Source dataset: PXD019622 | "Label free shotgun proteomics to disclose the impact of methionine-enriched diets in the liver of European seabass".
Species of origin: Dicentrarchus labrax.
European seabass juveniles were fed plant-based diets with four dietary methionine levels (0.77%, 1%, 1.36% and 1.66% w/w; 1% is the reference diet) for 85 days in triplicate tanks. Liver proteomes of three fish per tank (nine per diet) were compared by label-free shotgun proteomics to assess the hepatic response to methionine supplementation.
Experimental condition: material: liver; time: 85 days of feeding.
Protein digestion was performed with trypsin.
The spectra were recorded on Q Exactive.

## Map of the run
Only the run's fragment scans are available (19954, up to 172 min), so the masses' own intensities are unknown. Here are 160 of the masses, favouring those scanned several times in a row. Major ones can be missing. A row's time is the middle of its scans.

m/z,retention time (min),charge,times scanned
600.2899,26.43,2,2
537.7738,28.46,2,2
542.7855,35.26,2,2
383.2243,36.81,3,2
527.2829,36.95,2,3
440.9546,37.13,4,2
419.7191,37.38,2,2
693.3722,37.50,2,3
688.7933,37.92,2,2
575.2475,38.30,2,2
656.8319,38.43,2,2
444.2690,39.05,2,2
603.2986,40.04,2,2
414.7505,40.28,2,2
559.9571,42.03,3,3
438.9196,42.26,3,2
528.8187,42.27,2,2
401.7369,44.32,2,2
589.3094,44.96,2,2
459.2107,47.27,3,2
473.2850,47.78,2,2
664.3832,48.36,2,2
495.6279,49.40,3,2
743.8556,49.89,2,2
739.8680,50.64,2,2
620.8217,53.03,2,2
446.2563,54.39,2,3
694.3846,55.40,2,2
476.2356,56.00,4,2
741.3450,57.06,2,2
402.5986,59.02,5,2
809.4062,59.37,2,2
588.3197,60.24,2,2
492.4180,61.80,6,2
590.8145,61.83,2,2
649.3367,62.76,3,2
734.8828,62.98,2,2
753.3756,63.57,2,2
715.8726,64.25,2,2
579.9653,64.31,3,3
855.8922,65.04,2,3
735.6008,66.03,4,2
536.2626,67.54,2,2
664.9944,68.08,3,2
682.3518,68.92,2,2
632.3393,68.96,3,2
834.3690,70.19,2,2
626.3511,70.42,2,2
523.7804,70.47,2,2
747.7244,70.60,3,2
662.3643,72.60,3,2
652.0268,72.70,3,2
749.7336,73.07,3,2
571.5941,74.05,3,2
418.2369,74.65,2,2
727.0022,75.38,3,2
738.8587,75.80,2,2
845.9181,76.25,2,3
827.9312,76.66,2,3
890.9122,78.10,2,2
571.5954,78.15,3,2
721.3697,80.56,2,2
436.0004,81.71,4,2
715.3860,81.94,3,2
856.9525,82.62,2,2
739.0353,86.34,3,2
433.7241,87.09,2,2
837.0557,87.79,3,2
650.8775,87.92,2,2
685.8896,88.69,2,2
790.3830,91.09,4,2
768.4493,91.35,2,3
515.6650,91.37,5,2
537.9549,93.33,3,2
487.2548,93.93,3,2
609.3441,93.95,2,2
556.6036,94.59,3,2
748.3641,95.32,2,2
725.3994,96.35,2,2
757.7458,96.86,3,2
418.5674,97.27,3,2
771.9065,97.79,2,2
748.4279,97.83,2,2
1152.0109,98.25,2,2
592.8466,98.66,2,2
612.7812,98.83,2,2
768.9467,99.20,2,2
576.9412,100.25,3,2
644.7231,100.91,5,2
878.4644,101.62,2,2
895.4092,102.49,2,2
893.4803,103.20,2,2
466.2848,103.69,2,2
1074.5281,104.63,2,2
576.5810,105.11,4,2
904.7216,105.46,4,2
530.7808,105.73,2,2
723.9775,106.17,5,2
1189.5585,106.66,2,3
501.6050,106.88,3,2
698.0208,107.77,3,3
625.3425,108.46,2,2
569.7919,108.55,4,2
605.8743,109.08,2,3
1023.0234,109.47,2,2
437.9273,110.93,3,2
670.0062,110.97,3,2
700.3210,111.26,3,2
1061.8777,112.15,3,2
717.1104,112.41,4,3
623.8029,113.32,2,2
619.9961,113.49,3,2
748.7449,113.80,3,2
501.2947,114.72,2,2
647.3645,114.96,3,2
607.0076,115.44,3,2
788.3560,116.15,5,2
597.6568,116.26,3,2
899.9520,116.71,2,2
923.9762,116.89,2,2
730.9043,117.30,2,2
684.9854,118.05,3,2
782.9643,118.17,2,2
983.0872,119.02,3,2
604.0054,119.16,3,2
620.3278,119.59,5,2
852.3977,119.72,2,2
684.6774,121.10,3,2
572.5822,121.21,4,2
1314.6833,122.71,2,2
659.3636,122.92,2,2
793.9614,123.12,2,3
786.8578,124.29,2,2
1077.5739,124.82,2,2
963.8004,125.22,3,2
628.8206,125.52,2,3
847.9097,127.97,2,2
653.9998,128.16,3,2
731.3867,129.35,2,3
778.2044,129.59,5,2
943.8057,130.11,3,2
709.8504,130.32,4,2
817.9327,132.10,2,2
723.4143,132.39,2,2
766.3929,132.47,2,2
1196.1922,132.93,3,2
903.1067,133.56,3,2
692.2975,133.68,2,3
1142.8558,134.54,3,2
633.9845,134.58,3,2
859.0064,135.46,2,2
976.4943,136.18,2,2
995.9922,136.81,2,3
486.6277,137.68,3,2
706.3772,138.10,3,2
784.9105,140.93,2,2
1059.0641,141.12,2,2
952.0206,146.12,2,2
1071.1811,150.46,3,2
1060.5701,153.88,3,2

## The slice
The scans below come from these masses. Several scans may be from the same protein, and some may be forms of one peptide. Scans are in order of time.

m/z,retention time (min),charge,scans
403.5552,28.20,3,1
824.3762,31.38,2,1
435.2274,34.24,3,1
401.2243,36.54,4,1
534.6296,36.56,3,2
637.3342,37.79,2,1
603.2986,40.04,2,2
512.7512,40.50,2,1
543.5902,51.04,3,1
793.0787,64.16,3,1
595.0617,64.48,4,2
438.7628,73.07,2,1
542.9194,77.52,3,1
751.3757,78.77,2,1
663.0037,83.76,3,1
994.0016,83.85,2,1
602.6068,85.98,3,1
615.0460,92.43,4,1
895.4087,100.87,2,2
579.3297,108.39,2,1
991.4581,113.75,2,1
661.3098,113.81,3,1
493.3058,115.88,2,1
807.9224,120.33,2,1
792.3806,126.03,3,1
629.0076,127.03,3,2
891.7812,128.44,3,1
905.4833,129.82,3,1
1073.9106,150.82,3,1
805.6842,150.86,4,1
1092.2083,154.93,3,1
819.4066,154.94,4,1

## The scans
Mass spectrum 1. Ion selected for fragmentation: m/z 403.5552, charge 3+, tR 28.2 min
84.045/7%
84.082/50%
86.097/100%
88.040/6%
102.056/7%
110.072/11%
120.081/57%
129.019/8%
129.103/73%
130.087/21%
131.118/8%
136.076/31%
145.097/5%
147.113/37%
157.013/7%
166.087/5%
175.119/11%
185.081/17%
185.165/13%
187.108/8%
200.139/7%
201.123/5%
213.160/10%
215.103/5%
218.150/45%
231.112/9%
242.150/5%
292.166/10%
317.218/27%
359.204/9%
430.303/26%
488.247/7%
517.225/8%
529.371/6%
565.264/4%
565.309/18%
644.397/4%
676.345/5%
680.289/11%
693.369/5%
Match: YKDSADVIVAK
Reliability: almost certain
From: Protein disulfide-isomerase (PDI, U3LS30)
Fragment matches: {"y_1+": 147.113, "y_2+": 218.150, "y_3+": 317.218, "y_4+": 430.303, "y_5+": 529.371, "y_6+": 644.397, "b_2+": 292.166, "b_5+": 565.264, "b_6+": 680.289, "y_1-H2O+": 129.103, "y_1-NH3+": 130.087, "y_2-H2O+": 200.139, "y_2-NH3+": 201.123, "internal-VI-CO": 185.165, "internal-DV-CO": 187.108, "internal-VI": 213.160, "internal-DV": 215.103, "imm(K-NH3)": 84.082, "imm(L/I)": 86.097, "imm(D)": 88.040, "imm(Y)": 136.076}

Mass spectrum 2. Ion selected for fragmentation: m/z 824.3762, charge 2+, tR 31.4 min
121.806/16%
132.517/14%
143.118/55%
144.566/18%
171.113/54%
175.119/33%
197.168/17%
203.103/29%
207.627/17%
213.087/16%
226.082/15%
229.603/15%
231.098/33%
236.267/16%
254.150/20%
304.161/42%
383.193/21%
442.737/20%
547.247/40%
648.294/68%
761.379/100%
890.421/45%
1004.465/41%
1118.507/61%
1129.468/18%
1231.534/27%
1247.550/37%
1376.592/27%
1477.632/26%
Match: AVTEENNELTNEER
Reliability: almost certain
From: 14-3-3 domain-containing protein (LOC127366403, A0A8P4G6V3)
Fragment matches: {"y_1+": 175.119, "y_2+": 304.161, "y_4+": 547.247, "y_5+": 648.294, "y_6+": 761.379, "y_7+": 890.421, "y_8+": 1004.465, "y_9+": 1118.507, "y_10+": 1247.550, "y_11+": 1376.592, "y_12+": 1477.632, "b_2+": 171.113, "b_3-H2O+": 254.150, "b_4-H2O+": 383.193, "a_2+": 143.118, "internal-TE-CO": 203.103, "internal-TE-H2O": 213.087, "internal-TE": 231.098}

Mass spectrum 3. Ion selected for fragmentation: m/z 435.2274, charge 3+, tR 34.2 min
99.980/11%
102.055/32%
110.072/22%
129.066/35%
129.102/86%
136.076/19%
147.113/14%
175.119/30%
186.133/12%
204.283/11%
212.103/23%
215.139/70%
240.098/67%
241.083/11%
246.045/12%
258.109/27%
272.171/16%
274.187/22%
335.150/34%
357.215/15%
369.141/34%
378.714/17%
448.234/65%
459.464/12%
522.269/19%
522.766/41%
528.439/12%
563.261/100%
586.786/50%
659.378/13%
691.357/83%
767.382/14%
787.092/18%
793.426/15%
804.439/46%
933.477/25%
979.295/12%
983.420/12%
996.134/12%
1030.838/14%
Match: IEQELKDIC[Carbamidomethyl]R
Reliability: almost certain
From: 14-3-3 domain-containing protein (LOC127366403, A0A8P4G6V3)
Fragment matches: {"y_1+": 175.119, "y_2+": 335.150, "y_3+": 448.234, "y_4+": 563.261, "y_5+": 691.357, "y_6+": 804.439, "y_7+": 933.477, "y_8-H2O++": 522.269, "y_8-NH3++": 522.766, "y_9-H2O++": 586.786, "a_2+": 215.139, "internal-EQ-H2O": 240.098, "internal-EQ": 258.109, "internal-LKD": 357.215, "imm(E)": 102.055}

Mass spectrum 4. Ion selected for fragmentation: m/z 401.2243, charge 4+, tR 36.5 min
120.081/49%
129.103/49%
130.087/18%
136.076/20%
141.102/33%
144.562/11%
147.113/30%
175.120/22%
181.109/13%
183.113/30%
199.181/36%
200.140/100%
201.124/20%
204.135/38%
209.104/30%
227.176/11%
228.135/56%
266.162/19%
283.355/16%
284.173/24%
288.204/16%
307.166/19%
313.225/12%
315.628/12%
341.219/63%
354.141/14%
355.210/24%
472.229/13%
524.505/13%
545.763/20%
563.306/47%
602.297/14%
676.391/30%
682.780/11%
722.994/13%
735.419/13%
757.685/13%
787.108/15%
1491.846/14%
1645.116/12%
Match: NILLTNEQLAHAHK
Reliability: almost certain
From: Sidoreflexin (sfxn1, A0A8C4H7X4)
Fragment matches: {"y_1+": 147.113, "y_2+": 284.173, "y_3+": 355.210, "y_5+": 563.306, "y_6+": 676.391, "b_2+": 228.135, "b_3+": 341.219, "y_1-H2O+": 129.103, "y_1-NH3+": 130.087, "y_2-H2O+": 266.162, "y_13-H2O++": 735.419, "a_2+": 200.140, "a_3+": 313.225, "internal-AH-CO": 181.109, "internal-IL-CO": 199.181, "internal-AH": 209.104, "internal-IL": 227.176}

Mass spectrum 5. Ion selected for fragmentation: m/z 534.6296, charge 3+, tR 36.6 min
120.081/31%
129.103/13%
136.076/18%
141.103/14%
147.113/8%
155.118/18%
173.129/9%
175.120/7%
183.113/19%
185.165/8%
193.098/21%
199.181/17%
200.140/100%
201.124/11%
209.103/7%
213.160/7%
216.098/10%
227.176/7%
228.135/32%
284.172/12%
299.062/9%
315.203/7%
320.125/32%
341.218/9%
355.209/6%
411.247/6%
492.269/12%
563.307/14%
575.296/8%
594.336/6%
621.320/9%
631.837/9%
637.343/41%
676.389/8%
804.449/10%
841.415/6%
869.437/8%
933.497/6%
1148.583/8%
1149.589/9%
The same neutral mass as scan 4, at another charge and at about the same time. The peaks in common include that scan's b_2+, b_3+, y_1+, y_2+, y_3+, y_5+ and y_6+.
Match: NILLTNEQLAHAHK
Reliability: almost certain
From: Sidoreflexin (sfxn1, A0A8C4H7X4)
Fragment matches: {"y_1+": 147.113, "y_2+": 284.172, "y_3+": 355.209, "y_4+": 492.269, "y_5+": 563.307, "y_6+": 676.389, "y_7+": 804.449, "y_8+": 933.497, "y_10+": 1148.583, "b_2+": 228.135, "b_3+": 341.218, "y_1-H2O+": 129.103, "a_2+": 200.140, "y_10+ M+1": 1149.589}

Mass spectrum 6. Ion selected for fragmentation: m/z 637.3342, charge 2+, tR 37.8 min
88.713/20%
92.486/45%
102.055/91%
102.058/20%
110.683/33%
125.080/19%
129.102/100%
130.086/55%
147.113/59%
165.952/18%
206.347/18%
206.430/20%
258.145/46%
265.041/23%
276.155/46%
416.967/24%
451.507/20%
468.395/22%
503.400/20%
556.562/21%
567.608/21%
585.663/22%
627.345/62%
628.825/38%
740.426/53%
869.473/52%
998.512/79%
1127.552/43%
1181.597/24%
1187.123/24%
Match: RVELELEEEK
Reliability: almost certain
From: Cingulin (LOC127366716, A0A8C4F1Y5)
Fragment matches: {"y_1+": 147.113, "y_2+": 276.155, "b_5+": 627.345, "b_6+": 740.426, "b_7+": 869.473, "b_8+": 998.512, "b_9+": 1127.552, "y_1-H2O+": 129.102, "y_1-NH3+": 130.086, "y_2-H2O+": 258.145, "precursor-NH3++": 628.825, "imm(E)": 102.055}

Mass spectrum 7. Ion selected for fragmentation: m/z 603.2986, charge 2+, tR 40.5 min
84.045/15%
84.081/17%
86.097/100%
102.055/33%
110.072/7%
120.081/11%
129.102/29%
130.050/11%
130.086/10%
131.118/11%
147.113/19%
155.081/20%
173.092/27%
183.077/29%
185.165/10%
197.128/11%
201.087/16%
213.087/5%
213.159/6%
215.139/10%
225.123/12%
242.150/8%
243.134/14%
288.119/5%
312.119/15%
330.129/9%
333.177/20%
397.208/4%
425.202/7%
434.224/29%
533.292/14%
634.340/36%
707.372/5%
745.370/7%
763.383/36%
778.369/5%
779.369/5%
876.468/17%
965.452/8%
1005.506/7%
Match: EAELETVTGEK
Reliability: almost certain
From: Fatty acid-binding protein, liver (LOC127376399, A0A8P4KIZ9)
Fragment matches: {"y_1+": 147.113, "y_3+": 333.177, "y_4+": 434.224, "y_5+": 533.292, "y_6+": 634.340, "y_7+": 763.383, "y_8+": 876.468, "y_9+": 1005.506, "b_2+": 201.087, "b_3+": 330.129, "y_1-H2O+": 129.102, "y_1-NH3+": 130.086, "y_7-H2O+": 745.370, "b_2-H2O+": 183.077, "b_3-H2O+": 312.119, "b_4-H2O+": 425.202, "a_1+": 102.055, "a_2+": 173.092, "internal-EL-CO": 215.139, "internal-EL-H2O": 225.123, "internal-EL": 243.134, "internal-TGE": 288.119, "imm(E-H2O)": 84.045, "imm(K-NH3)": 84.081, "imm(L/I)": 86.097}

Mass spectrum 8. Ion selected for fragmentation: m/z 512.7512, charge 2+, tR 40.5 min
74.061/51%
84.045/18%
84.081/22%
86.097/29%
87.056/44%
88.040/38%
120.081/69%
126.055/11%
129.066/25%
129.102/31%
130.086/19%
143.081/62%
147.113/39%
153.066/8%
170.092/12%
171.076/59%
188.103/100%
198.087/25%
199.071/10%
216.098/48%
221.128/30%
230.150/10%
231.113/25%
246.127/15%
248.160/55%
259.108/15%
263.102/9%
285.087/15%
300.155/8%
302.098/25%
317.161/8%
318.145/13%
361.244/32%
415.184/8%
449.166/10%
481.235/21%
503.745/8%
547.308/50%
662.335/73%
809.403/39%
Match: NTFDGELTK
Reliability: almost certain
From: Protein disulfide-isomerase (PDI, U3LS30)
Fragment matches: {"y_1+": 147.113, "y_2+": 248.160, "y_3+": 361.244, "y_5+": 547.308, "y_6+": 662.335, "y_7+": 809.403, "b_2+": 216.098, "y_1-H2O+": 129.102, "y_1-NH3+": 130.086, "y_2-H2O+": 230.150, "b_2-H2O+": 198.087, "b_2-NH3+": 199.071, "a_1+": 87.056, "a_2+": 188.103, "precursor-H2O++": 503.745, "internal-FD": 263.102, "internal-GEL": 300.155, "internal-DGE": 302.098, "internal-DGEL": 415.184, "internal-FDGE": 449.166, "imm(T)": 74.061, "imm(E-H2O)": 84.045, "imm(K-NH3)": 84.081, "imm(L/I)": 86.097, "imm(D)": 88.040, "imm(F)": 120.081}

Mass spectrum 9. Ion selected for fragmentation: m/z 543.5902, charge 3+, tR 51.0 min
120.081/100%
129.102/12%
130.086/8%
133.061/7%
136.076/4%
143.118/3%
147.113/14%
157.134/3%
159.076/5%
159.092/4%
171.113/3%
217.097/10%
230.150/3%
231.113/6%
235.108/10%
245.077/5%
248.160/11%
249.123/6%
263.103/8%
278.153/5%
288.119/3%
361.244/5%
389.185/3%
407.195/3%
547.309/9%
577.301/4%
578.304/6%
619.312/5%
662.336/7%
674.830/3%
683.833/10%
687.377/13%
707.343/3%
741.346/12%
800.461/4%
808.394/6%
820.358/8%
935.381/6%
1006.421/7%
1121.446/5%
Against scan 8, the neutral mass is about 604.26 Da heavier. Shared peaks include scan 8's y_1+, y_2+, y_3+, y_5+ and y_6+. Moved by the same mass: scan 8's b_2+ to 820.358 (b_7+ here).
Match: FDEGRNTFDGELTK
Reliability: almost certain
From: Protein disulfide-isomerase (PDI, U3LS30)
Fragment matches: {"y_1+": 147.113, "y_2+": 248.160, "y_3+": 361.244, "y_5+": 547.309, "y_6+": 662.336, "y_11++": 619.312, "y_12++": 683.833, "y_13++": 741.346, "b_2+": 263.103, "b_7+": 820.358, "y_1-H2O+": 129.102, "y_1-NH3+": 130.086, "y_2-H2O+": 230.150, "y_12-H2O++": 674.830, "a_2+": 235.108, "internal-TF-H2O": 231.113, "internal-DE": 245.077, "internal-TF": 249.123, "imm(F)": 120.081}

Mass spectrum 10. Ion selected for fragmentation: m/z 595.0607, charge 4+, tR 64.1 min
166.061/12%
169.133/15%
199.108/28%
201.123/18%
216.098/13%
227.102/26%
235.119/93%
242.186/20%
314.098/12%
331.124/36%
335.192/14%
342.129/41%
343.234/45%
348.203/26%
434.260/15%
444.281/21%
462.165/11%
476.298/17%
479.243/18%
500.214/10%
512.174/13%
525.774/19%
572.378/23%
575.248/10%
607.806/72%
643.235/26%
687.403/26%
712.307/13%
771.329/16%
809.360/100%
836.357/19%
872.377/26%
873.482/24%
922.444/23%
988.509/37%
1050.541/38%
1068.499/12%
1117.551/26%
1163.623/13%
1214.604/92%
Match: LKPHLMSQDIPEDWDKTPVK
Reliability: almost certain
From: Protein disulfide-isomerase (PDI, U3LS30)
Fragment matches: {"y_3+": 343.234, "y_4+": 444.281, "y_5+": 572.378, "y_6+": 687.403, "y_7+": 873.482, "y_8+": 988.509, "y_9+": 1117.551, "y_10+": 1214.604, "y_10++": 607.806, "b_2+": 242.186, "b_4+": 476.298, "b_9+": 1050.541, "b_9++": 525.774, "b_10+": 1163.623, "internal-TP": 199.108, "internal-SQ": 216.098, "internal-PE": 227.102, "internal-PH": 235.119, "internal-SQD": 331.124, "internal-PED": 342.129, "internal-PHL": 348.203, "internal-MSQD": 462.165, "internal-PHLM": 479.243, "internal-PEDWD": 643.235, "internal-PEDWDK": 771.329}

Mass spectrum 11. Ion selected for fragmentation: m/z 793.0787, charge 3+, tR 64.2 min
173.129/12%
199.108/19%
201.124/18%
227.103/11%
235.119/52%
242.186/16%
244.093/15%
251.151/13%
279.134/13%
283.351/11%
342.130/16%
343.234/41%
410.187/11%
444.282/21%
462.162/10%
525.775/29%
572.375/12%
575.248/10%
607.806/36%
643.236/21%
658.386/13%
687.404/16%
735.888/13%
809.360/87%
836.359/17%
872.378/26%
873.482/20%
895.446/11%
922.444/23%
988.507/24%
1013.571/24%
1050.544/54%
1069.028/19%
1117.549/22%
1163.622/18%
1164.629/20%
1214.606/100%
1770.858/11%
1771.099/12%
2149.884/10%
Same neutral mass as scan 10, in a different charge state and at about the same time. The peaks in common include that scan's y_4+, y_5+, y_6+, y_7+, y_8+, y_9+, y_10+ and y_10++.
Match: LKPHLMSQDIPEDWDKTPVK
Reliability: almost certain
From: Protein disulfide-isomerase (PDI, U3LS30)
Fragment matches: {"y_3+": 343.234, "y_4+": 444.282, "y_5+": 572.375, "y_6+": 687.404, "y_7+": 873.482, "y_8+": 988.507, "y_9+": 1117.549, "y_10+": 1214.606, "y_10++": 607.806, "b_2+": 242.186, "b_9+": 1050.544, "b_9++": 525.775, "b_10+": 1163.622, "internal-TP": 199.108, "internal-PE": 227.103, "internal-PH": 235.119, "internal-QD": 244.093, "internal-HL": 251.151, "internal-PED": 342.130, "internal-MSQD": 462.162, "internal-PEDWD": 643.236, "b_10+ M+1": 1164.629}

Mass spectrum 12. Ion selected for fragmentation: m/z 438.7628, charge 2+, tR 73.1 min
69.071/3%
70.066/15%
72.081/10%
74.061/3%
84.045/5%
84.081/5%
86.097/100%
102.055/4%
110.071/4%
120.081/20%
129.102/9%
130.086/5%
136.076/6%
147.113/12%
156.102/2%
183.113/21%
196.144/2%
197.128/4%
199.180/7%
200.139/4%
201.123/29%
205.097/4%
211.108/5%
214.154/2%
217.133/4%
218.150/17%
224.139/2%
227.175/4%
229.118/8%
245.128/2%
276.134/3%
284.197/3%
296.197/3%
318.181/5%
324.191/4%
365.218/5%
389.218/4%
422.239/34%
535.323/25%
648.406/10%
Match: EVILGFAK
Reliability: almost certain
From: 6-phosphofructo-2-kinase domain-containing protein (LOC127377953, A0A8P4FVF3)
Fragment matches: {"y_1+": 147.113, "y_2+": 218.150, "y_3+": 365.218, "y_4+": 422.239, "y_5+": 535.323, "y_6+": 648.406, "b_2+": 229.118, "y_1-H2O+": 129.102, "y_1-NH3+": 130.086, "y_2-H2O+": 200.139, "b_2-H2O+": 211.108, "b_3-H2O+": 324.191, "a_1+": 102.055, "a_2+": 201.123, "internal-IL-CO": 199.180, "internal-GF": 205.097, "internal-IL": 227.175, "internal-GFA": 276.134, "internal-ILG": 284.197, "internal-LGF": 318.181, "internal-LGFA": 389.218, "imm(V)": 72.081, "imm(E-H2O)": 84.045, "imm(K-NH3)": 84.081, "imm(L/I)": 86.097, "imm(F)": 120.081}

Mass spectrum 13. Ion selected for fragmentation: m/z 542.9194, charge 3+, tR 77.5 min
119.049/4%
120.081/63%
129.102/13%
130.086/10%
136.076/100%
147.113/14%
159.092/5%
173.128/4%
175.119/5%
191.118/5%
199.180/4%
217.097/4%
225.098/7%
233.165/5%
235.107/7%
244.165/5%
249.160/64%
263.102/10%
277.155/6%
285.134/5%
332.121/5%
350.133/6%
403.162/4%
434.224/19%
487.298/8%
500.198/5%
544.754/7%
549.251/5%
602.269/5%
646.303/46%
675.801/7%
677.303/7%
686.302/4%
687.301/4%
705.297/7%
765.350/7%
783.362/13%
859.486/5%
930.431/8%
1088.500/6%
Match: YIFDSAFHPDTGEK
Reliability: almost certain
From: Sidoreflexin (sfxn1, A0A8C4H7X4)
Fragment matches: {"y_1+": 147.113, "y_4+": 434.224, "y_5+": 549.251, "y_6+": 646.303, "y_7+": 783.362, "y_8+": 930.431, "y_10+": 1088.500, "y_10++": 544.754, "y_11++": 602.269, "y_12++": 675.801, "b_2+": 277.155, "y_1-H2O+": 129.102, "y_1-NH3+": 130.086, "y_7-H2O+": 765.350, "a_2+": 249.160, "internal-FD-CO": 235.107, "internal-FD": 263.102, "internal-FH": 285.134, "internal-FDS-H2O": 332.121, "internal-FDS": 350.133, "internal-PDTGE": 500.198, "imm(F)": 120.081, "imm(Y)": 136.076}

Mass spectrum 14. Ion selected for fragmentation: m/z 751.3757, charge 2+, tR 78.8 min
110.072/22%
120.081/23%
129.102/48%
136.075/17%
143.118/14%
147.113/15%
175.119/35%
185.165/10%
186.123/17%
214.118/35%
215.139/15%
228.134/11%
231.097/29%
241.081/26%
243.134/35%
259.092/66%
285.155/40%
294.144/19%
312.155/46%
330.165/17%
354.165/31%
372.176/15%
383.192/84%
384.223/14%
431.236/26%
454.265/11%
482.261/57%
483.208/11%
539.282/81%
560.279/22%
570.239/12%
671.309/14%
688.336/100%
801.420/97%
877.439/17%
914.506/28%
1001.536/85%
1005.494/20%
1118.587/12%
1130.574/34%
Match: EELESLIQEQQR
Reliability: almost certain
From: Adducin 3 (A0A8P4GEP0)
Fragment matches: {"y_1+": 175.119, "y_3+": 431.236, "y_4+": 560.279, "y_5+": 688.336, "y_6+": 801.420, "y_7+": 914.506, "y_8+": 1001.536, "y_9+": 1130.574, "b_2+": 259.092, "b_3+": 372.176, "y_5-NH3+": 671.309, "b_2-H2O+": 241.081, "b_3-H2O+": 354.165, "b_4-H2O+": 483.208, "b_5-H2O+": 570.239, "a_2+": 231.097, "internal-EL-CO": 215.139, "internal-EL": 243.134, "internal-LES-H2O": 312.155, "internal-LES": 330.165}

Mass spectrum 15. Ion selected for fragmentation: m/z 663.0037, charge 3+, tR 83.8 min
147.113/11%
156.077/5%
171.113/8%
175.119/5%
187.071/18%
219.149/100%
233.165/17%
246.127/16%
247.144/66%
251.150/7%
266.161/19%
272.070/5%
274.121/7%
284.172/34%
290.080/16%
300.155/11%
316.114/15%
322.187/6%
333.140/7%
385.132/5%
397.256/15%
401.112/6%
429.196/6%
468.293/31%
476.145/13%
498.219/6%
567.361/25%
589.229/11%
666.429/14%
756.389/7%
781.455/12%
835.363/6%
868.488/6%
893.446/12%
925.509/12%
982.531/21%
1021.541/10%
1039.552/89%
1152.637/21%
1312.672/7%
Match: VFIGEEC[Carbamidomethyl]IGGGSDVVALHK
Reliability: almost certain
From: Glutaredoxin-1 (GLRX1, E6ZG15)
Fragment matches: {"y_1+": 147.113, "y_2+": 284.172, "y_3+": 397.256, "y_4+": 468.293, "y_5+": 567.361, "y_6+": 666.429, "y_7+": 781.455, "y_8+": 868.488, "y_9+": 925.509, "y_10+": 982.531, "y_11+": 1039.552, "y_12+": 1152.637, "y_13+": 1312.672, "b_2+": 247.144, "b_7+": 835.363, "y_2-H2O+": 266.161, "y_11-H2O+": 1021.541, "a_2+": 219.149, "internal-IG": 171.113, "internal-GE": 187.071, "internal-C[Carbamidomethyl]I-CO": 246.127, "internal-LH": 251.150, "internal-EC[Carbamidomethyl]-H2O": 272.070, "internal-C[Carbamidomethyl]I": 274.121, "internal-EC[Carbamidomethyl]": 290.080, "internal-IGE": 300.155, "internal-GEE": 316.114, "internal-ALH": 322.187, "internal-IGEE": 429.196, "internal-GEEC[Carbamidomethyl]": 476.145}

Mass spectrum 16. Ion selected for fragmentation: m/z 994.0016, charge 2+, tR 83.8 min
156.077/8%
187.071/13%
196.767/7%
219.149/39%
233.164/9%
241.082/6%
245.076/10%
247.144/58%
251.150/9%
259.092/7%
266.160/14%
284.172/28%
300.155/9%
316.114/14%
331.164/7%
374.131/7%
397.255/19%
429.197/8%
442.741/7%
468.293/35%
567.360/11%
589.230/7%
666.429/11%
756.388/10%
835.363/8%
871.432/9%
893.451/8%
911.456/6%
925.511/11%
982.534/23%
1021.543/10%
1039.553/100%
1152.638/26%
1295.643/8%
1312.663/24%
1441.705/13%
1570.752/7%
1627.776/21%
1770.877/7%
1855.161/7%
Same neutral mass as scan 15, at another charge and at about the same time. The peaks in common include that scan's y_4+, y_5+, y_6+, y_9+, y_10+, y_11+, y_12+ and y_13+.
Match: VFIGEEC[Carbamidomethyl]IGGGSDVVALHK
Reliability: almost certain
From: Glutaredoxin-1 (GLRX1, E6ZG15)
Fragment matches: {"y_2+": 284.172, "y_3+": 397.255, "y_4+": 468.293, "y_5+": 567.360, "y_6+": 666.429, "y_9+": 925.511, "y_10+": 982.534, "y_11+": 1039.553, "y_12+": 1152.638, "y_13+": 1312.663, "y_14+": 1441.705, "y_15+": 1570.752, "y_16+": 1627.776, "b_2+": 247.144, "b_7+": 835.363, "y_2-H2O+": 266.160, "y_11-H2O+": 1021.543, "y_13-NH3+": 1295.643, "a_2+": 219.149, "internal-GE": 187.071, "internal-EE-H2O": 241.082, "internal-LH": 251.150, "internal-EE": 259.092, "internal-IGE": 300.155, "internal-GEE": 316.114, "internal-IGEE": 429.197}

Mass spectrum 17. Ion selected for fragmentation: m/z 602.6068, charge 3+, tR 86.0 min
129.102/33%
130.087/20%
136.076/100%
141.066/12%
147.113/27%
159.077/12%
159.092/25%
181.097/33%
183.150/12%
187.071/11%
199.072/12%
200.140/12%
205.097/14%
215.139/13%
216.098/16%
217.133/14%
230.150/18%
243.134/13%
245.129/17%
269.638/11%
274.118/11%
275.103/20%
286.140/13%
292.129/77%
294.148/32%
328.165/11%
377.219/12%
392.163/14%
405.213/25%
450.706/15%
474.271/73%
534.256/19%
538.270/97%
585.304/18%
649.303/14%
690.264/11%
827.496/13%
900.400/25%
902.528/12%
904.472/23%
Match: YQLESQENFEPFM[Oxidation]K
Reliability: highly likely
From: Fatty acid-binding protein, liver (LOC127376399, A0A8P4KIZ9)
Fragment matches: {"y_1+": 147.113, "y_2+": 294.148, "y_4+": 538.270, "y_4++": 269.638, "b_2+": 292.129, "b_3+": 405.213, "b_4+": 534.256, "y_1-H2O+": 129.102, "y_1-NH3+": 130.087, "y_2-CH4SO+": 230.150, "y_4-CH4SO+": 474.271, "y_5-H2O+": 649.303, "b_2-H2O+": 274.118, "b_2-NH3+": 275.103, "a_3+": 377.219, "internal-LE-CO": 215.139, "internal-SQ": 216.098, "internal-PF-CO": 217.133, "internal-LE": 243.134, "internal-PF": 245.129, "internal-PFM[Oxidation]": 392.163, "imm(Y)": 136.076}

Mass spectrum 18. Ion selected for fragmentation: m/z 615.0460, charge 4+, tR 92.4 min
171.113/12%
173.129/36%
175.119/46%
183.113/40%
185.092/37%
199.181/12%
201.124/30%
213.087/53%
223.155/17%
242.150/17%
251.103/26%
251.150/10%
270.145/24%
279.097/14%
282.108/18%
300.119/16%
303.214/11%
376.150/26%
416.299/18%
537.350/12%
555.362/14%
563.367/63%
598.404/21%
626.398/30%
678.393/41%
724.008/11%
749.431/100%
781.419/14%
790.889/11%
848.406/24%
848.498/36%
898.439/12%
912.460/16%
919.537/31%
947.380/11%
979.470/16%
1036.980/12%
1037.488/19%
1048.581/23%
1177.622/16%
Match: LSSPDYVDC[Carbamidomethyl]DKEEAVADFLKR
Reliability: almost certain
From: 6-phosphofructo-2-kinase domain-containing protein (LOC127377953, A0A8P4FVF3)
Fragment matches: {"y_1+": 175.119, "y_2+": 303.214, "y_3+": 416.299, "y_4+": 563.367, "y_5+": 678.393, "y_6+": 749.431, "y_7+": 848.498, "y_8+": 919.537, "y_9+": 1048.581, "y_10+": 1177.622, "y_13++": 790.889, "y_14++": 848.406, "y_16++": 979.470, "y_17++": 1036.980, "y_18+++": 724.008, "b_2+": 201.124, "b_2-H2O+": 183.113, "b_3-H2O+": 270.145, "a_2+": 173.129, "internal-AV": 171.113, "internal-SP": 185.092, "internal-PD": 213.087, "internal-AVA": 242.150, "internal-DY-CO": 251.103, "internal-DY": 279.097, "internal-SPD-H2O": 282.108, "internal-SPD": 300.119, "internal-PDY": 376.150, "y_17++ M+1": 1037.488}

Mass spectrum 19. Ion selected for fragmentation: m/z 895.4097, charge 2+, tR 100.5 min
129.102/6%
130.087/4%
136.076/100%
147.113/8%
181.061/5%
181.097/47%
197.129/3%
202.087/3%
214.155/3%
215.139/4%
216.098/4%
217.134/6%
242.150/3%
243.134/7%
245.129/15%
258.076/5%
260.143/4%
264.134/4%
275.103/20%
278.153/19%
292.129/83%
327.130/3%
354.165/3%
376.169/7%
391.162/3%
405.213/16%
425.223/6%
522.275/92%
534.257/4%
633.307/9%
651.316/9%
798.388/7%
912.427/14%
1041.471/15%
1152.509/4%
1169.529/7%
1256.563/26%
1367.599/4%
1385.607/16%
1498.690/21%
Compared with scan 17, the neutral mass is about 15.99 Da lighter. Shared peaks include that scan's b_2+, b_3+, b_4+ and y_1+. Moved by the same mass: scan 17's y_2+ to 278.153, y_4+ to 522.275.
Match: YQLESQENFEPFMK
Reliability: almost certain
From: Fatty acid-binding protein, liver (LOC127376399, A0A8P4KIZ9)
Fragment matches: {"y_1+": 147.113, "y_2+": 278.153, "y_3+": 425.223, "y_4+": 522.275, "y_5+": 651.316, "y_6+": 798.388, "y_7+": 912.427, "y_8+": 1041.471, "y_9+": 1169.529, "y_10+": 1256.563, "y_11+": 1385.607, "y_12+": 1498.690, "b_2+": 292.129, "b_3+": 405.213, "b_4+": 534.257, "y_1-H2O+": 129.102, "y_1-NH3+": 130.087, "y_2-H2O+": 260.143, "y_5-H2O+": 633.307, "y_9-NH3+": 1152.509, "y_11-H2O+": 1367.599, "b_2-NH3+": 275.103, "a_2+": 264.134, "internal-QL-CO": 214.155, "internal-LE-CO": 215.139, "internal-SQ": 216.098, "internal-PF-CO": 217.134, "internal-QL": 242.150, "internal-LE": 243.134, "internal-PF": 245.129, "internal-PFM": 376.169, "internal-ENF": 391.162, "imm(Y)": 136.076}

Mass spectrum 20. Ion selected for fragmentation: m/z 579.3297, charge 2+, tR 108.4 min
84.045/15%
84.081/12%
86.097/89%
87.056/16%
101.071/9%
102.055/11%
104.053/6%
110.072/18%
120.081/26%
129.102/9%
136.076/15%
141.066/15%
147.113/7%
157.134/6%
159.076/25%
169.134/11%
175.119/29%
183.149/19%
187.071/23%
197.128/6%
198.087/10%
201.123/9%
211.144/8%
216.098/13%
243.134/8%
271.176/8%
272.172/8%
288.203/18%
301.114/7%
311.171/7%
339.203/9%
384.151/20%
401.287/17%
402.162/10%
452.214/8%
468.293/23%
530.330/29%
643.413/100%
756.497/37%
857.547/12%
Match: GENTILEILR
Reliability: almost certain
From: 5'-3' exoribonuclease 1 (xrn1, A0A8P4K9E8)
Fragment matches: {"y_1+": 175.119, "y_2+": 288.203, "y_3+": 401.287, "y_4+": 530.330, "y_5+": 643.413, "y_6+": 756.497, "y_7+": 857.547, "b_2+": 187.071, "b_3+": 301.114, "b_4+": 402.162, "y_2-NH3+": 271.176, "b_4-H2O+": 384.151, "a_2+": 159.076, "internal-NT-H2O": 198.087, "internal-NT": 216.098, "internal-LE": 243.134, "imm(E-H2O)": 84.045, "imm(L/I)": 86.097, "imm(N)": 87.056, "imm(E)": 102.055}

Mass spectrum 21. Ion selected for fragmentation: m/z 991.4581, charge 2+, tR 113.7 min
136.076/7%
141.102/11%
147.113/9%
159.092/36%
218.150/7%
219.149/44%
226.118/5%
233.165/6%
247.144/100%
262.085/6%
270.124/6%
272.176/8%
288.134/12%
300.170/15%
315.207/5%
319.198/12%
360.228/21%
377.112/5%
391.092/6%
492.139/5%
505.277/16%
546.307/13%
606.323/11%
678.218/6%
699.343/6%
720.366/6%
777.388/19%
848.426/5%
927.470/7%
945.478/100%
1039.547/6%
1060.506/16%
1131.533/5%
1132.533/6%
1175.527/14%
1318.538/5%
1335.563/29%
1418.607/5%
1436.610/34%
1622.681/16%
Match: VFIWTC[Carbamidomethyl]DDPAGNTWTAK
Reliability: almost certain
From: Protein SEC13 homolog (sec13, A0A8P4JZ75)
Fragment matches: {"y_1+": 147.113, "y_2+": 218.150, "y_3+": 319.198, "y_4+": 505.277, "y_5+": 606.323, "y_6+": 720.366, "y_7+": 777.388, "y_8+": 848.426, "y_9+": 945.478, "y_10+": 1060.506, "y_11+": 1175.527, "y_12+": 1335.563, "y_13+": 1436.610, "y_14+": 1622.681, "b_2+": 247.144, "b_3+": 360.228, "b_4+": 546.307, "y_9-H2O+": 927.470, "y_12-NH3+": 1318.538, "y_13-H2O+": 1418.607, "a_2+": 219.149, "internal-PAG": 226.118, "internal-TC[Carbamidomethyl]": 262.085, "internal-WT-H2O": 270.124, "internal-IW-CO": 272.176, "internal-WT": 288.134, "internal-IW": 300.170, "internal-TC[Carbamidomethyl]D": 377.112, "internal-C[Carbamidomethyl]DD": 391.092, "internal-TC[Carbamidomethyl]DD": 492.139, "imm(W)": 159.092}

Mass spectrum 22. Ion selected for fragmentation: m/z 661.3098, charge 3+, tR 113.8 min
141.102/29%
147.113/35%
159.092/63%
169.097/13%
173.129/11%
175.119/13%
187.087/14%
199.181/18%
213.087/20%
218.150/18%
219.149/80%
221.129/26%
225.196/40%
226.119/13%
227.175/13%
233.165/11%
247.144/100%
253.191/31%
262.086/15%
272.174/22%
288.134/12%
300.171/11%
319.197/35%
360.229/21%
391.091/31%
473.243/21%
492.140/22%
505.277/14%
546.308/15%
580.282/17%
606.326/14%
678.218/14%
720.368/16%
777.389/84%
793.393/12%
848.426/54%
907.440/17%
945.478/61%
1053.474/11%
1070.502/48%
Same neutral mass as scan 21, in a different charge state and at about the same time. Recurring here: scan 21's y_2+, y_3+, y_4+, y_5+, y_6+, y_7+, y_8+ and y_9+.
Match: VFIWTC[Carbamidomethyl]DDPAGNTWTAK
Reliability: almost certain
From: Protein SEC13 homolog (sec13, A0A8P4JZ75)
Fragment matches: {"y_1+": 147.113, "y_2+": 218.150, "y_3+": 319.197, "y_4+": 505.277, "y_5+": 606.326, "y_6+": 720.368, "y_7+": 777.389, "y_8+": 848.426, "y_9+": 945.478, "y_9++": 473.243, "b_2+": 247.144, "b_3+": 360.229, "b_4+": 546.308, "a_2+": 219.149, "internal-PA-CO": 141.102, "internal-PA": 169.097, "internal-DP": 213.087, "internal-PAG": 226.119, "internal-TC[Carbamidomethyl]": 262.086, "internal-IW-CO": 272.174, "internal-WT": 288.134, "internal-IW": 300.171, "internal-C[Carbamidomethyl]DD": 391.091, "internal-TC[Carbamidomethyl]DD": 492.140, "imm(W)": 159.092}

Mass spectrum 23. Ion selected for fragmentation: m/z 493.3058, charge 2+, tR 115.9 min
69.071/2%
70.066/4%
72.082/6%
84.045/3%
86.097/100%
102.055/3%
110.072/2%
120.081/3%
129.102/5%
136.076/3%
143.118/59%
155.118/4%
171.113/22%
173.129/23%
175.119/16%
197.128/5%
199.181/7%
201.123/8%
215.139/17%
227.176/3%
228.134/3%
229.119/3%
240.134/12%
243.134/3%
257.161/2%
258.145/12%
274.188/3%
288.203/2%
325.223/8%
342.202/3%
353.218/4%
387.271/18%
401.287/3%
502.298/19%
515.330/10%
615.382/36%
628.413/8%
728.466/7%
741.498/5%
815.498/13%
Match: GLSIIDLVR
Reliability: almost certain
From: Complement component 6, duplicate 2 (LOC127370008, A0A8C4NZE6)
Fragment matches: {"y_1+": 175.119, "y_2+": 274.188, "y_3+": 387.271, "y_4+": 502.298, "y_5+": 615.382, "y_6+": 728.466, "y_7+": 815.498, "b_2+": 171.113, "b_3+": 258.145, "y_2-NH3+": 257.161, "b_3-H2O+": 240.134, "b_4-H2O+": 353.218, "a_2+": 143.118, "internal-LS-CO": 173.129, "internal-II-CO": 199.181, "internal-LS": 201.123, "internal-II": 227.176, "internal-ID": 229.119, "internal-IID": 342.202, "imm(V)": 72.082, "imm(L/I)": 86.097}

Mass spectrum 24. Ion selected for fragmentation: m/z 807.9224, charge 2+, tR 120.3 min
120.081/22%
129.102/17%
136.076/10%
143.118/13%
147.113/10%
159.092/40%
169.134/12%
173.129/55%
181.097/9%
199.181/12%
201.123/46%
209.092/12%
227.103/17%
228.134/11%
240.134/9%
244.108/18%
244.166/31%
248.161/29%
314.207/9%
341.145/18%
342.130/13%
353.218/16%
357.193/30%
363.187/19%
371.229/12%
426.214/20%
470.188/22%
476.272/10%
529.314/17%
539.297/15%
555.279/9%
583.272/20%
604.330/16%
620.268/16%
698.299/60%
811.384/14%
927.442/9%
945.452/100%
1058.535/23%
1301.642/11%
Match: TGVLWIRDELC[Carbamidomethyl]PR
Reliability: highly likely
From: Potassium voltage-gated channel subfamily V member 2 (A0A8C4F099)
Fragment matches: {"y_7+": 945.452, "y_8+": 1058.535, "b_4+": 371.229, "y_7-H2O+": 927.442, "b_3-H2O+": 240.134, "b_4-H2O+": 353.218, "b_5-H2O+": 539.297, "imm(W)": 159.092}

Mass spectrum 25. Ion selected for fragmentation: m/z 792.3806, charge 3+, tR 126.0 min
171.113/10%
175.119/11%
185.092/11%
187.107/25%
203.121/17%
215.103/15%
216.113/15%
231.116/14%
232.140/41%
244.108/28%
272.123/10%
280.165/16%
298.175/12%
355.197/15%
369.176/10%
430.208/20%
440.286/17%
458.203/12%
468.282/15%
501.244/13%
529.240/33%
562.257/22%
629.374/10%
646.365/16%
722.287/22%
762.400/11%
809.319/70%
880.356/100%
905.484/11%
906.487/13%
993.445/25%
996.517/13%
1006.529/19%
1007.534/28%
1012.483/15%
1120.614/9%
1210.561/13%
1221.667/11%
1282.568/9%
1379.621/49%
Match: DVGWAPSIGLPTSTIASC[Carbamidomethyl]SQDGR
Reliability: almost certain
From: Protein SEC13 homolog (sec13, A0A8P4JZ75)
Fragment matches: {"y_1+": 175.119, "y_2+": 232.140, "y_5+": 562.257, "y_6+": 722.287, "y_7+": 809.319, "y_8+": 880.356, "y_9+": 993.445, "y_12+": 1282.568, "y_13+": 1379.621, "b_2+": 215.103, "b_3+": 272.123, "b_4+": 458.203, "b_5+": 529.240, "b_10+": 996.517, "a_2+": 187.107, "a_4+": 430.208, "a_5+": 501.244, "internal-IG": 171.113, "internal-PS": 185.092, "internal-GW-CO": 216.113, "internal-GW": 244.108, "internal-PSI-H2O": 280.165, "internal-PSI": 298.175, "internal-PSIG": 355.197, "internal-PSIGL": 468.282}

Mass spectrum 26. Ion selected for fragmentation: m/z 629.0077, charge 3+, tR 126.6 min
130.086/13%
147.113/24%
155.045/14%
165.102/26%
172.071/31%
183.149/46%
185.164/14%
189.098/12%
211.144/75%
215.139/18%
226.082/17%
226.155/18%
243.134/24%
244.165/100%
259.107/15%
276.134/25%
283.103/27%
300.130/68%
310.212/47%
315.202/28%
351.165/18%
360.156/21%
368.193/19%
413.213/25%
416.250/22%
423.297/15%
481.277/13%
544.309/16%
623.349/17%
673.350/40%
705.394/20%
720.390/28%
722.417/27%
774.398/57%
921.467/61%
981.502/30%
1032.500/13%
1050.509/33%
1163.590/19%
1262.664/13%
Match: GNQLPLVIEFTEQTAPK
Reliability: almost certain
From: Protein disulfide-isomerase (PDI, U3LS30)
Fragment matches: {"y_1+": 147.113, "y_2+": 244.165, "y_3+": 315.202, "y_4+": 416.250, "y_5+": 544.309, "y_6+": 673.350, "y_7+": 774.398, "y_8+": 921.467, "y_9+": 1050.509, "y_10+": 1163.590, "y_11+": 1262.664, "b_2+": 172.071, "b_3+": 300.130, "b_4+": 413.213, "b_6+": 623.349, "b_7+": 722.417, "y_1-NH3+": 130.086, "y_2-H2O+": 226.155, "y_9-H2O+": 1032.500, "b_2-NH3+": 155.045, "b_3-NH3+": 283.103, "b_7-NH3+": 705.394, "internal-LP-CO": 183.149, "internal-LP": 211.144, "internal-IE-CO": 215.139, "internal-IE": 243.134, "internal-PLV": 310.212, "internal-LPLV": 423.297}

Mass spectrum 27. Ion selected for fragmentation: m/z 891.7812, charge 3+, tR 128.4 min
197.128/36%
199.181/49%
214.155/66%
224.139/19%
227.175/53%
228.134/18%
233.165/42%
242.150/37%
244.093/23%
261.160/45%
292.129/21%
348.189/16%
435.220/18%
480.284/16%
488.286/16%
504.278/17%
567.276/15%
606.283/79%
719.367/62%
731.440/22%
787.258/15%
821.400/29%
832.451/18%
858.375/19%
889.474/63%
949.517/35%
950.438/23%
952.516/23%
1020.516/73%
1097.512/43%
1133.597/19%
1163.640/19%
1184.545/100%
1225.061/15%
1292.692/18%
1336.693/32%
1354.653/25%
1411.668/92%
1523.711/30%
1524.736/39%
Match: QILNDVSFHVDSGQIMGILGNSGSGK
Reliability: highly likely
From: ATP-binding cassette sub-family G member 5 (abcg5, A0A8C4I6M4)
Fragment matches: {"y_4+": 348.189, "y_5+": 435.220, "y_7+": 606.283, "y_8+": 719.367, "y_9+": 832.451, "y_10+": 889.474, "y_11+": 1020.516, "y_12+": 1133.597, "b_2+": 242.150, "b_2-H2O+": 224.139, "b_5-NH3+": 567.276, "b_14-NH3+": 1523.711, "a_2+": 214.155}

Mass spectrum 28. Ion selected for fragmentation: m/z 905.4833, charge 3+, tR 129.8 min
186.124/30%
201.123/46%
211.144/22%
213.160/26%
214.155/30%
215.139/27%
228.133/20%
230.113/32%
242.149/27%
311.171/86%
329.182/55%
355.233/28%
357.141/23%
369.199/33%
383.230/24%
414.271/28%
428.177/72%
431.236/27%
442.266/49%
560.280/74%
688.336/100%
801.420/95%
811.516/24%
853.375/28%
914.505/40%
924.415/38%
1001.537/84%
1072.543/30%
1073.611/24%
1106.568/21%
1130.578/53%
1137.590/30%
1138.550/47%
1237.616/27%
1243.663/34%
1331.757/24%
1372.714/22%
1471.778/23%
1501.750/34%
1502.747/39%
Against scan 14, the neutral mass is about 1212.69 Da heavier. Shared peaks include scan 14's y_3+, y_4+, y_5+, y_6+, y_7+, y_8+ and y_9+. Shifted by that mass: that scan's b_2+ to 1471.778 (b_13+ here).
Match: VTQILQSPAFKEELESLIQEQQR
Reliability: almost certain
From: Adducin 3 (A0A8P4GEP0)
Fragment matches: {"y_3+": 431.236, "y_4+": 560.280, "y_5+": 688.336, "y_6+": 801.420, "y_7+": 914.505, "y_8+": 1001.537, "y_9+": 1130.578, "y_10+": 1243.663, "y_11+": 1372.714, "y_12+": 1501.750, "b_2+": 201.123, "b_3+": 329.182, "b_4+": 442.266, "b_13+": 1471.778, "b_3-H2O+": 311.171, "a_4+": 414.271, "internal-QI-CO": 214.155, "internal-TQ": 230.113, "internal-QI": 242.149, "internal-QIL": 355.233, "y_12+ M+1": 1502.747}

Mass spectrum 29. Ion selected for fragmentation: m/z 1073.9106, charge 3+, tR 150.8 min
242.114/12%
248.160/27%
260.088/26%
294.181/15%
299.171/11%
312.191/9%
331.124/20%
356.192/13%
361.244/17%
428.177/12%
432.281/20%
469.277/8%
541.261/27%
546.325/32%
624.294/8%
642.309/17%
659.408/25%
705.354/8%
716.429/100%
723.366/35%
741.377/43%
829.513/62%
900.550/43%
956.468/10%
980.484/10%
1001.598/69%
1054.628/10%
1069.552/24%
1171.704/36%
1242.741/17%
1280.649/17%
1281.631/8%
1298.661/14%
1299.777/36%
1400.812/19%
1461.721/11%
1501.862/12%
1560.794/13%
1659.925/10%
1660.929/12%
Match: SGDAPITVSQLGTAYVSATTGAVATALGLNALTK
Reliability: almost certain
From: Sidoreflexin (sfxn1, A0A8C4H7X4)
Fragment matches: {"y_2+": 248.160, "y_3+": 361.244, "y_4+": 432.281, "y_5+": 546.325, "y_6+": 659.408, "y_7+": 716.429, "y_8+": 829.513, "y_9+": 900.550, "y_10+": 1001.598, "y_12+": 1171.704, "y_13+": 1242.741, "y_15+": 1400.812, "y_16+": 1501.862, "y_18+": 1659.925, "b_3+": 260.088, "b_4+": 331.124, "b_5+": 428.177, "b_6+": 541.261, "b_7+": 642.309, "b_8+": 741.377, "b_10+": 956.468, "b_11+": 1069.552, "b_14+": 1298.661, "b_15+": 1461.721, "b_16+": 1560.794, "y_11-H2O+": 1054.628, "b_7-H2O+": 624.294, "b_8-H2O+": 723.366, "b_14-H2O+": 1280.649, "b_14-NH3+": 1281.631, "internal-PIT-H2O": 294.181, "internal-QLG": 299.171, "internal-PIT": 312.191, "internal-GLNA": 356.192, "y_18+ M+1": 1660.929}

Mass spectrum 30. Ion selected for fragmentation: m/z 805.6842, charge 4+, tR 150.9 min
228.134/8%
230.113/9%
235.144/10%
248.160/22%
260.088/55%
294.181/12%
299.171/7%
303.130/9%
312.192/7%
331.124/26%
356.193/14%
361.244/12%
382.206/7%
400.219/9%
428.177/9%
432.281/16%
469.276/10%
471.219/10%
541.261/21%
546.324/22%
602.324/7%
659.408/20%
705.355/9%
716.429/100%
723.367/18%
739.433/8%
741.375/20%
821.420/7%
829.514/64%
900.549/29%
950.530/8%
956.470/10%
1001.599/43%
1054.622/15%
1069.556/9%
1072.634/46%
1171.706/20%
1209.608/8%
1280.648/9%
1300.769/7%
Same neutral mass as scan 29, at another charge and at about the same time. The peaks in common include scan 29's y_4+, y_5+, y_6+, y_7+, y_8+, y_9+, y_10+ and y_12+.
Match: SGDAPITVSQLGTAYVSATTGAVATALGLNALTK
Reliability: almost certain
From: Sidoreflexin (sfxn1, A0A8C4H7X4)
Fragment matches: {"y_2+": 248.160, "y_3+": 361.244, "y_4+": 432.281, "y_5+": 546.324, "y_6+": 659.408, "y_7+": 716.429, "y_8+": 829.514, "y_9+": 900.549, "y_10+": 1001.599, "y_11+": 1072.634, "y_12+": 1171.706, "b_3+": 260.088, "b_4+": 331.124, "b_5+": 428.177, "b_6+": 541.261, "b_8+": 741.375, "b_10+": 956.470, "b_11+": 1069.556, "y_11-H2O+": 1054.622, "b_8-H2O+": 723.367, "b_13-H2O+": 1209.608, "b_14-H2O+": 1280.648, "a_4+": 303.130, "internal-LN": 228.134, "internal-GTA": 230.113, "internal-PIT-H2O": 294.181, "internal-QLG": 299.171, "internal-PIT": 312.192, "internal-GLNA": 356.193, "internal-QLGT": 400.219}

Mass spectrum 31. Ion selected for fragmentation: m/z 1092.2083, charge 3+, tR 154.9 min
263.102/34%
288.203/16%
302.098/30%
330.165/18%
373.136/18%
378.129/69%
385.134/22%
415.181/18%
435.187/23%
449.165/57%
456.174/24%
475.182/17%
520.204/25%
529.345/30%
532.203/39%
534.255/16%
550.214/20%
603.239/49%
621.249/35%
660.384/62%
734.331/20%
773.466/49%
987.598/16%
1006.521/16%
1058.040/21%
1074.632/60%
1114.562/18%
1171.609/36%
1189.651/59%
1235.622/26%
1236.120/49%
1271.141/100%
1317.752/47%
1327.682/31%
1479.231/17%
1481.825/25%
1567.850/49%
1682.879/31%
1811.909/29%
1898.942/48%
Match: TAFDDAIAELDTLSEDSYKDSTLIMQLLR
Reliability: almost certain
From: 14-3-3 domain-containing protein (LOC127366403, A0A8P4G6V3)
Fragment matches: {"y_2+": 288.203, "y_4+": 529.345, "y_5+": 660.384, "y_6+": 773.466, "y_8+": 987.598, "y_9+": 1074.632, "y_10+": 1189.651, "y_11+": 1317.752, "y_13+": 1567.850, "y_14+": 1682.879, "y_15+": 1811.909, "y_16+": 1898.942, "y_17++": 1006.521, "y_19++": 1114.562, "y_21++": 1235.622, "y_22++": 1271.141, "y_23++": 1327.682, "b_4+": 435.187, "b_5+": 550.214, "b_6+": 621.249, "b_7+": 734.331, "b_5-H2O+": 532.203, "b_6-H2O+": 603.239, "internal-FD": 263.102, "internal-DDA": 302.098, "internal-LDT": 330.165, "internal-FDD": 378.129, "internal-DDAI": 415.181, "internal-AFDD": 449.165, "y_21++ M+1": 1236.120}

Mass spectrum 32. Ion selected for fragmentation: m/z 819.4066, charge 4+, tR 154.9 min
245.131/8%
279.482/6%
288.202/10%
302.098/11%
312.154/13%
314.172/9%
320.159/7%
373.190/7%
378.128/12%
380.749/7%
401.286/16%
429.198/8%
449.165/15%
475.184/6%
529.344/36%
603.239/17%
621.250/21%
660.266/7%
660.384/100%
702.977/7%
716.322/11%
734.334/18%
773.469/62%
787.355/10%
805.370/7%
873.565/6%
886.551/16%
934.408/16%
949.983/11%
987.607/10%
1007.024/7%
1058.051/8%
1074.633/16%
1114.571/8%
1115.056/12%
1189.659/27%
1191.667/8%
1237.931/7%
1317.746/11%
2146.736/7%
Same neutral mass as scan 31, at another charge and at about the same time. Shared peaks include that scan's y_2+, y_4+, y_5+, y_6+, y_8+, y_9+, y_10+ and y_11+.
Match: TAFDDAIAELDTLSEDSYKDSTLIMQLLR
Reliability: almost certain
From: 14-3-3 domain-containing protein (LOC127366403, A0A8P4G6V3)
Fragment matches: {"y_2+": 288.202, "y_3+": 401.286, "y_4+": 529.344, "y_5+": 660.384, "y_6+": 773.469, "y_7+": 886.551, "y_8+": 987.607, "y_9+": 1074.633, "y_10+": 1189.659, "y_11+": 1317.746, "y_16++": 949.983, "b_3+": 320.159, "b_6+": 621.250, "b_7+": 734.334, "b_8+": 805.370, "b_9+": 934.408, "b_6-H2O+": 603.239, "b_7-H2O+": 716.322, "b_8-H2O+": 787.355, "internal-IM": 245.131, "internal-DDA": 302.098, "internal-IAE": 314.172, "internal-IMQ": 373.190, "internal-FDD": 378.128, "internal-AELD": 429.198, "internal-AFDD": 449.165}

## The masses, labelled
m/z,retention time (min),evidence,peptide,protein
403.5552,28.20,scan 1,YKDSADVIVAK,PDI
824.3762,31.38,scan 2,AVTEENNELTNEER,14-3-3 domain-containing protein (A0A8P4G6V3)
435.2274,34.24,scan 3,IEQELKDIC[Carbamidomethyl]R,14-3-3 domain-containing protein (A0A8P4G6V3)
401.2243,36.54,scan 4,NILLTNEQLAHAHK,sfxn1
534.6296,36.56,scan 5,NILLTNEQLAHAHK,sfxn1
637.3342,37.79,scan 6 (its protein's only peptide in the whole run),RVELELEEEK,Cingulin (A0A8C4F1Y5) (rests on one peptide)
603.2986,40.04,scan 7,EAELETVTGEK,"Fatty acid-binding protein, liver (A0A8P4KIZ9)"
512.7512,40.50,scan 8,NTFDGELTK,PDI
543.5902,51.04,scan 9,FDEGRNTFDGELTK,PDI
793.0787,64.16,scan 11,LKPHLMSQDIPEDWDKTPVK,PDI
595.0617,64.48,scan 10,LKPHLMSQDIPEDWDKTPVK,PDI
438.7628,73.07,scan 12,EVILGFAK,6-phosphofructo-2-kinase domain-containing protein (A0A8P4FVF3)
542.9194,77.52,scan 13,YIFDSAFHPDTGEK,sfxn1
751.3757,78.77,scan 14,EELESLIQEQQR,Adducin 3 (A0A8P4GEP0)
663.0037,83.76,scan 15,VFIGEEC[Carbamidomethyl]IGGGSDVVALHK,GLRX1
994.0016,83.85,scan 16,VFIGEEC[Carbamidomethyl]IGGGSDVVALHK,GLRX1
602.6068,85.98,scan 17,YQLESQENFEPFM[Oxidation]K,"Fatty acid-binding protein, liver (A0A8P4KIZ9)"
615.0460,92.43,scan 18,LSSPDYVDC[Carbamidomethyl]DKEEAVADFLKR,6-phosphofructo-2-kinase domain-containing protein (A0A8P4FVF3)
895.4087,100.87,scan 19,YQLESQENFEPFMK,"Fatty acid-binding protein, liver (A0A8P4KIZ9)"
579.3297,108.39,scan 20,GENTILEILR,xrn1
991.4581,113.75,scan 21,VFIWTC[Carbamidomethyl]DDPAGNTWTAK,sec13
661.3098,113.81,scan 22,VFIWTC[Carbamidomethyl]DDPAGNTWTAK,sec13
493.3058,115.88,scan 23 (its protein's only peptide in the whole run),GLSIIDLVR,"Complement component 6, duplicate 2 (A0A8C4NZE6) (rests on one peptide)"
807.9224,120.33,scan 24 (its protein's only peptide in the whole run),TGVLWIRDELC[Carbamidomethyl]PR,Potassium voltage-gated channel subfamily V member 2 (A0A8C4F099) (rests on one peptide)
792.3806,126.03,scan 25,DVGWAPSIGLPTSTIASC[Carbamidomethyl]SQDGR,sec13
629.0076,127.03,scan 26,GNQLPLVIEFTEQTAPK,PDI
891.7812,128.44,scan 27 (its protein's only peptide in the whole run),QILNDVSFHVDSGQIMGILGNSGSGK,abcg5 (rests on one peptide)
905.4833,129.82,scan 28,VTQILQSPAFKEELESLIQEQQR,Adducin 3 (A0A8P4GEP0)
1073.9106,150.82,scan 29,SGDAPITVSQLGTAYVSATTGAVATALGLNALTK,sfxn1
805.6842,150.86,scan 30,SGDAPITVSQLGTAYVSATTGAVATALGLNALTK,sfxn1
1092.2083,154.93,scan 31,TAFDDAIAELDTLSEDSYKDSTLIMQLLR,14-3-3 domain-containing protein (A0A8P4G6V3)
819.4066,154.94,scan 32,TAFDDAIAELDTLSEDSYKDSTLIMQLLR,14-3-3 domain-containing protein (A0A8P4G6V3)

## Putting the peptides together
- Scans 1, 8, 9, 10, 11 and 26: 5 peptides of Protein disulfide-isomerase (PDI, U3LS30). These scans cover residues 207-220, 229-245, 349-368 and 412-422 of its 513 residues.
- Scans 2, 3, 31 and 32: 3 peptides of 14-3-3 domain-containing protein (LOC127366403, A0A8P4G6V3). These scans cover residues 31-44, 89-98 and 197-225 of its 247 residues.
- Scans 4, 5, 13, 29 and 30: 3 peptides of Sidoreflexin (sfxn1, A0A8C4H7X4). These scans cover residues 71-84, 108-121 and 172-205 of its 357 residues.
- Scans 7, 17 and 19: 2 peptides of Fatty acid-binding protein, liver (LOC127376399, A0A8P4KIZ9). These scans cover residues 7-20 and 68-78 of its 127 residues.
- Scans 12 and 18: 2 peptides of 6-phosphofructo-2-kinase domain-containing protein (LOC127377953, A0A8P4FVF3). These scans cover residues 140-147 and 175-195 of its 470 residues.
- Scans 14 and 28: 2 peptides of Adducin 3 (A0A8P4GEP0). These scans cover residues 58-80 of its 682 residues.
- Scans 21, 22 and 25: 2 peptides of Protein SEC13 homolog (sec13, A0A8P4JZ75). These scans cover residues 242-281 of its 346 residues.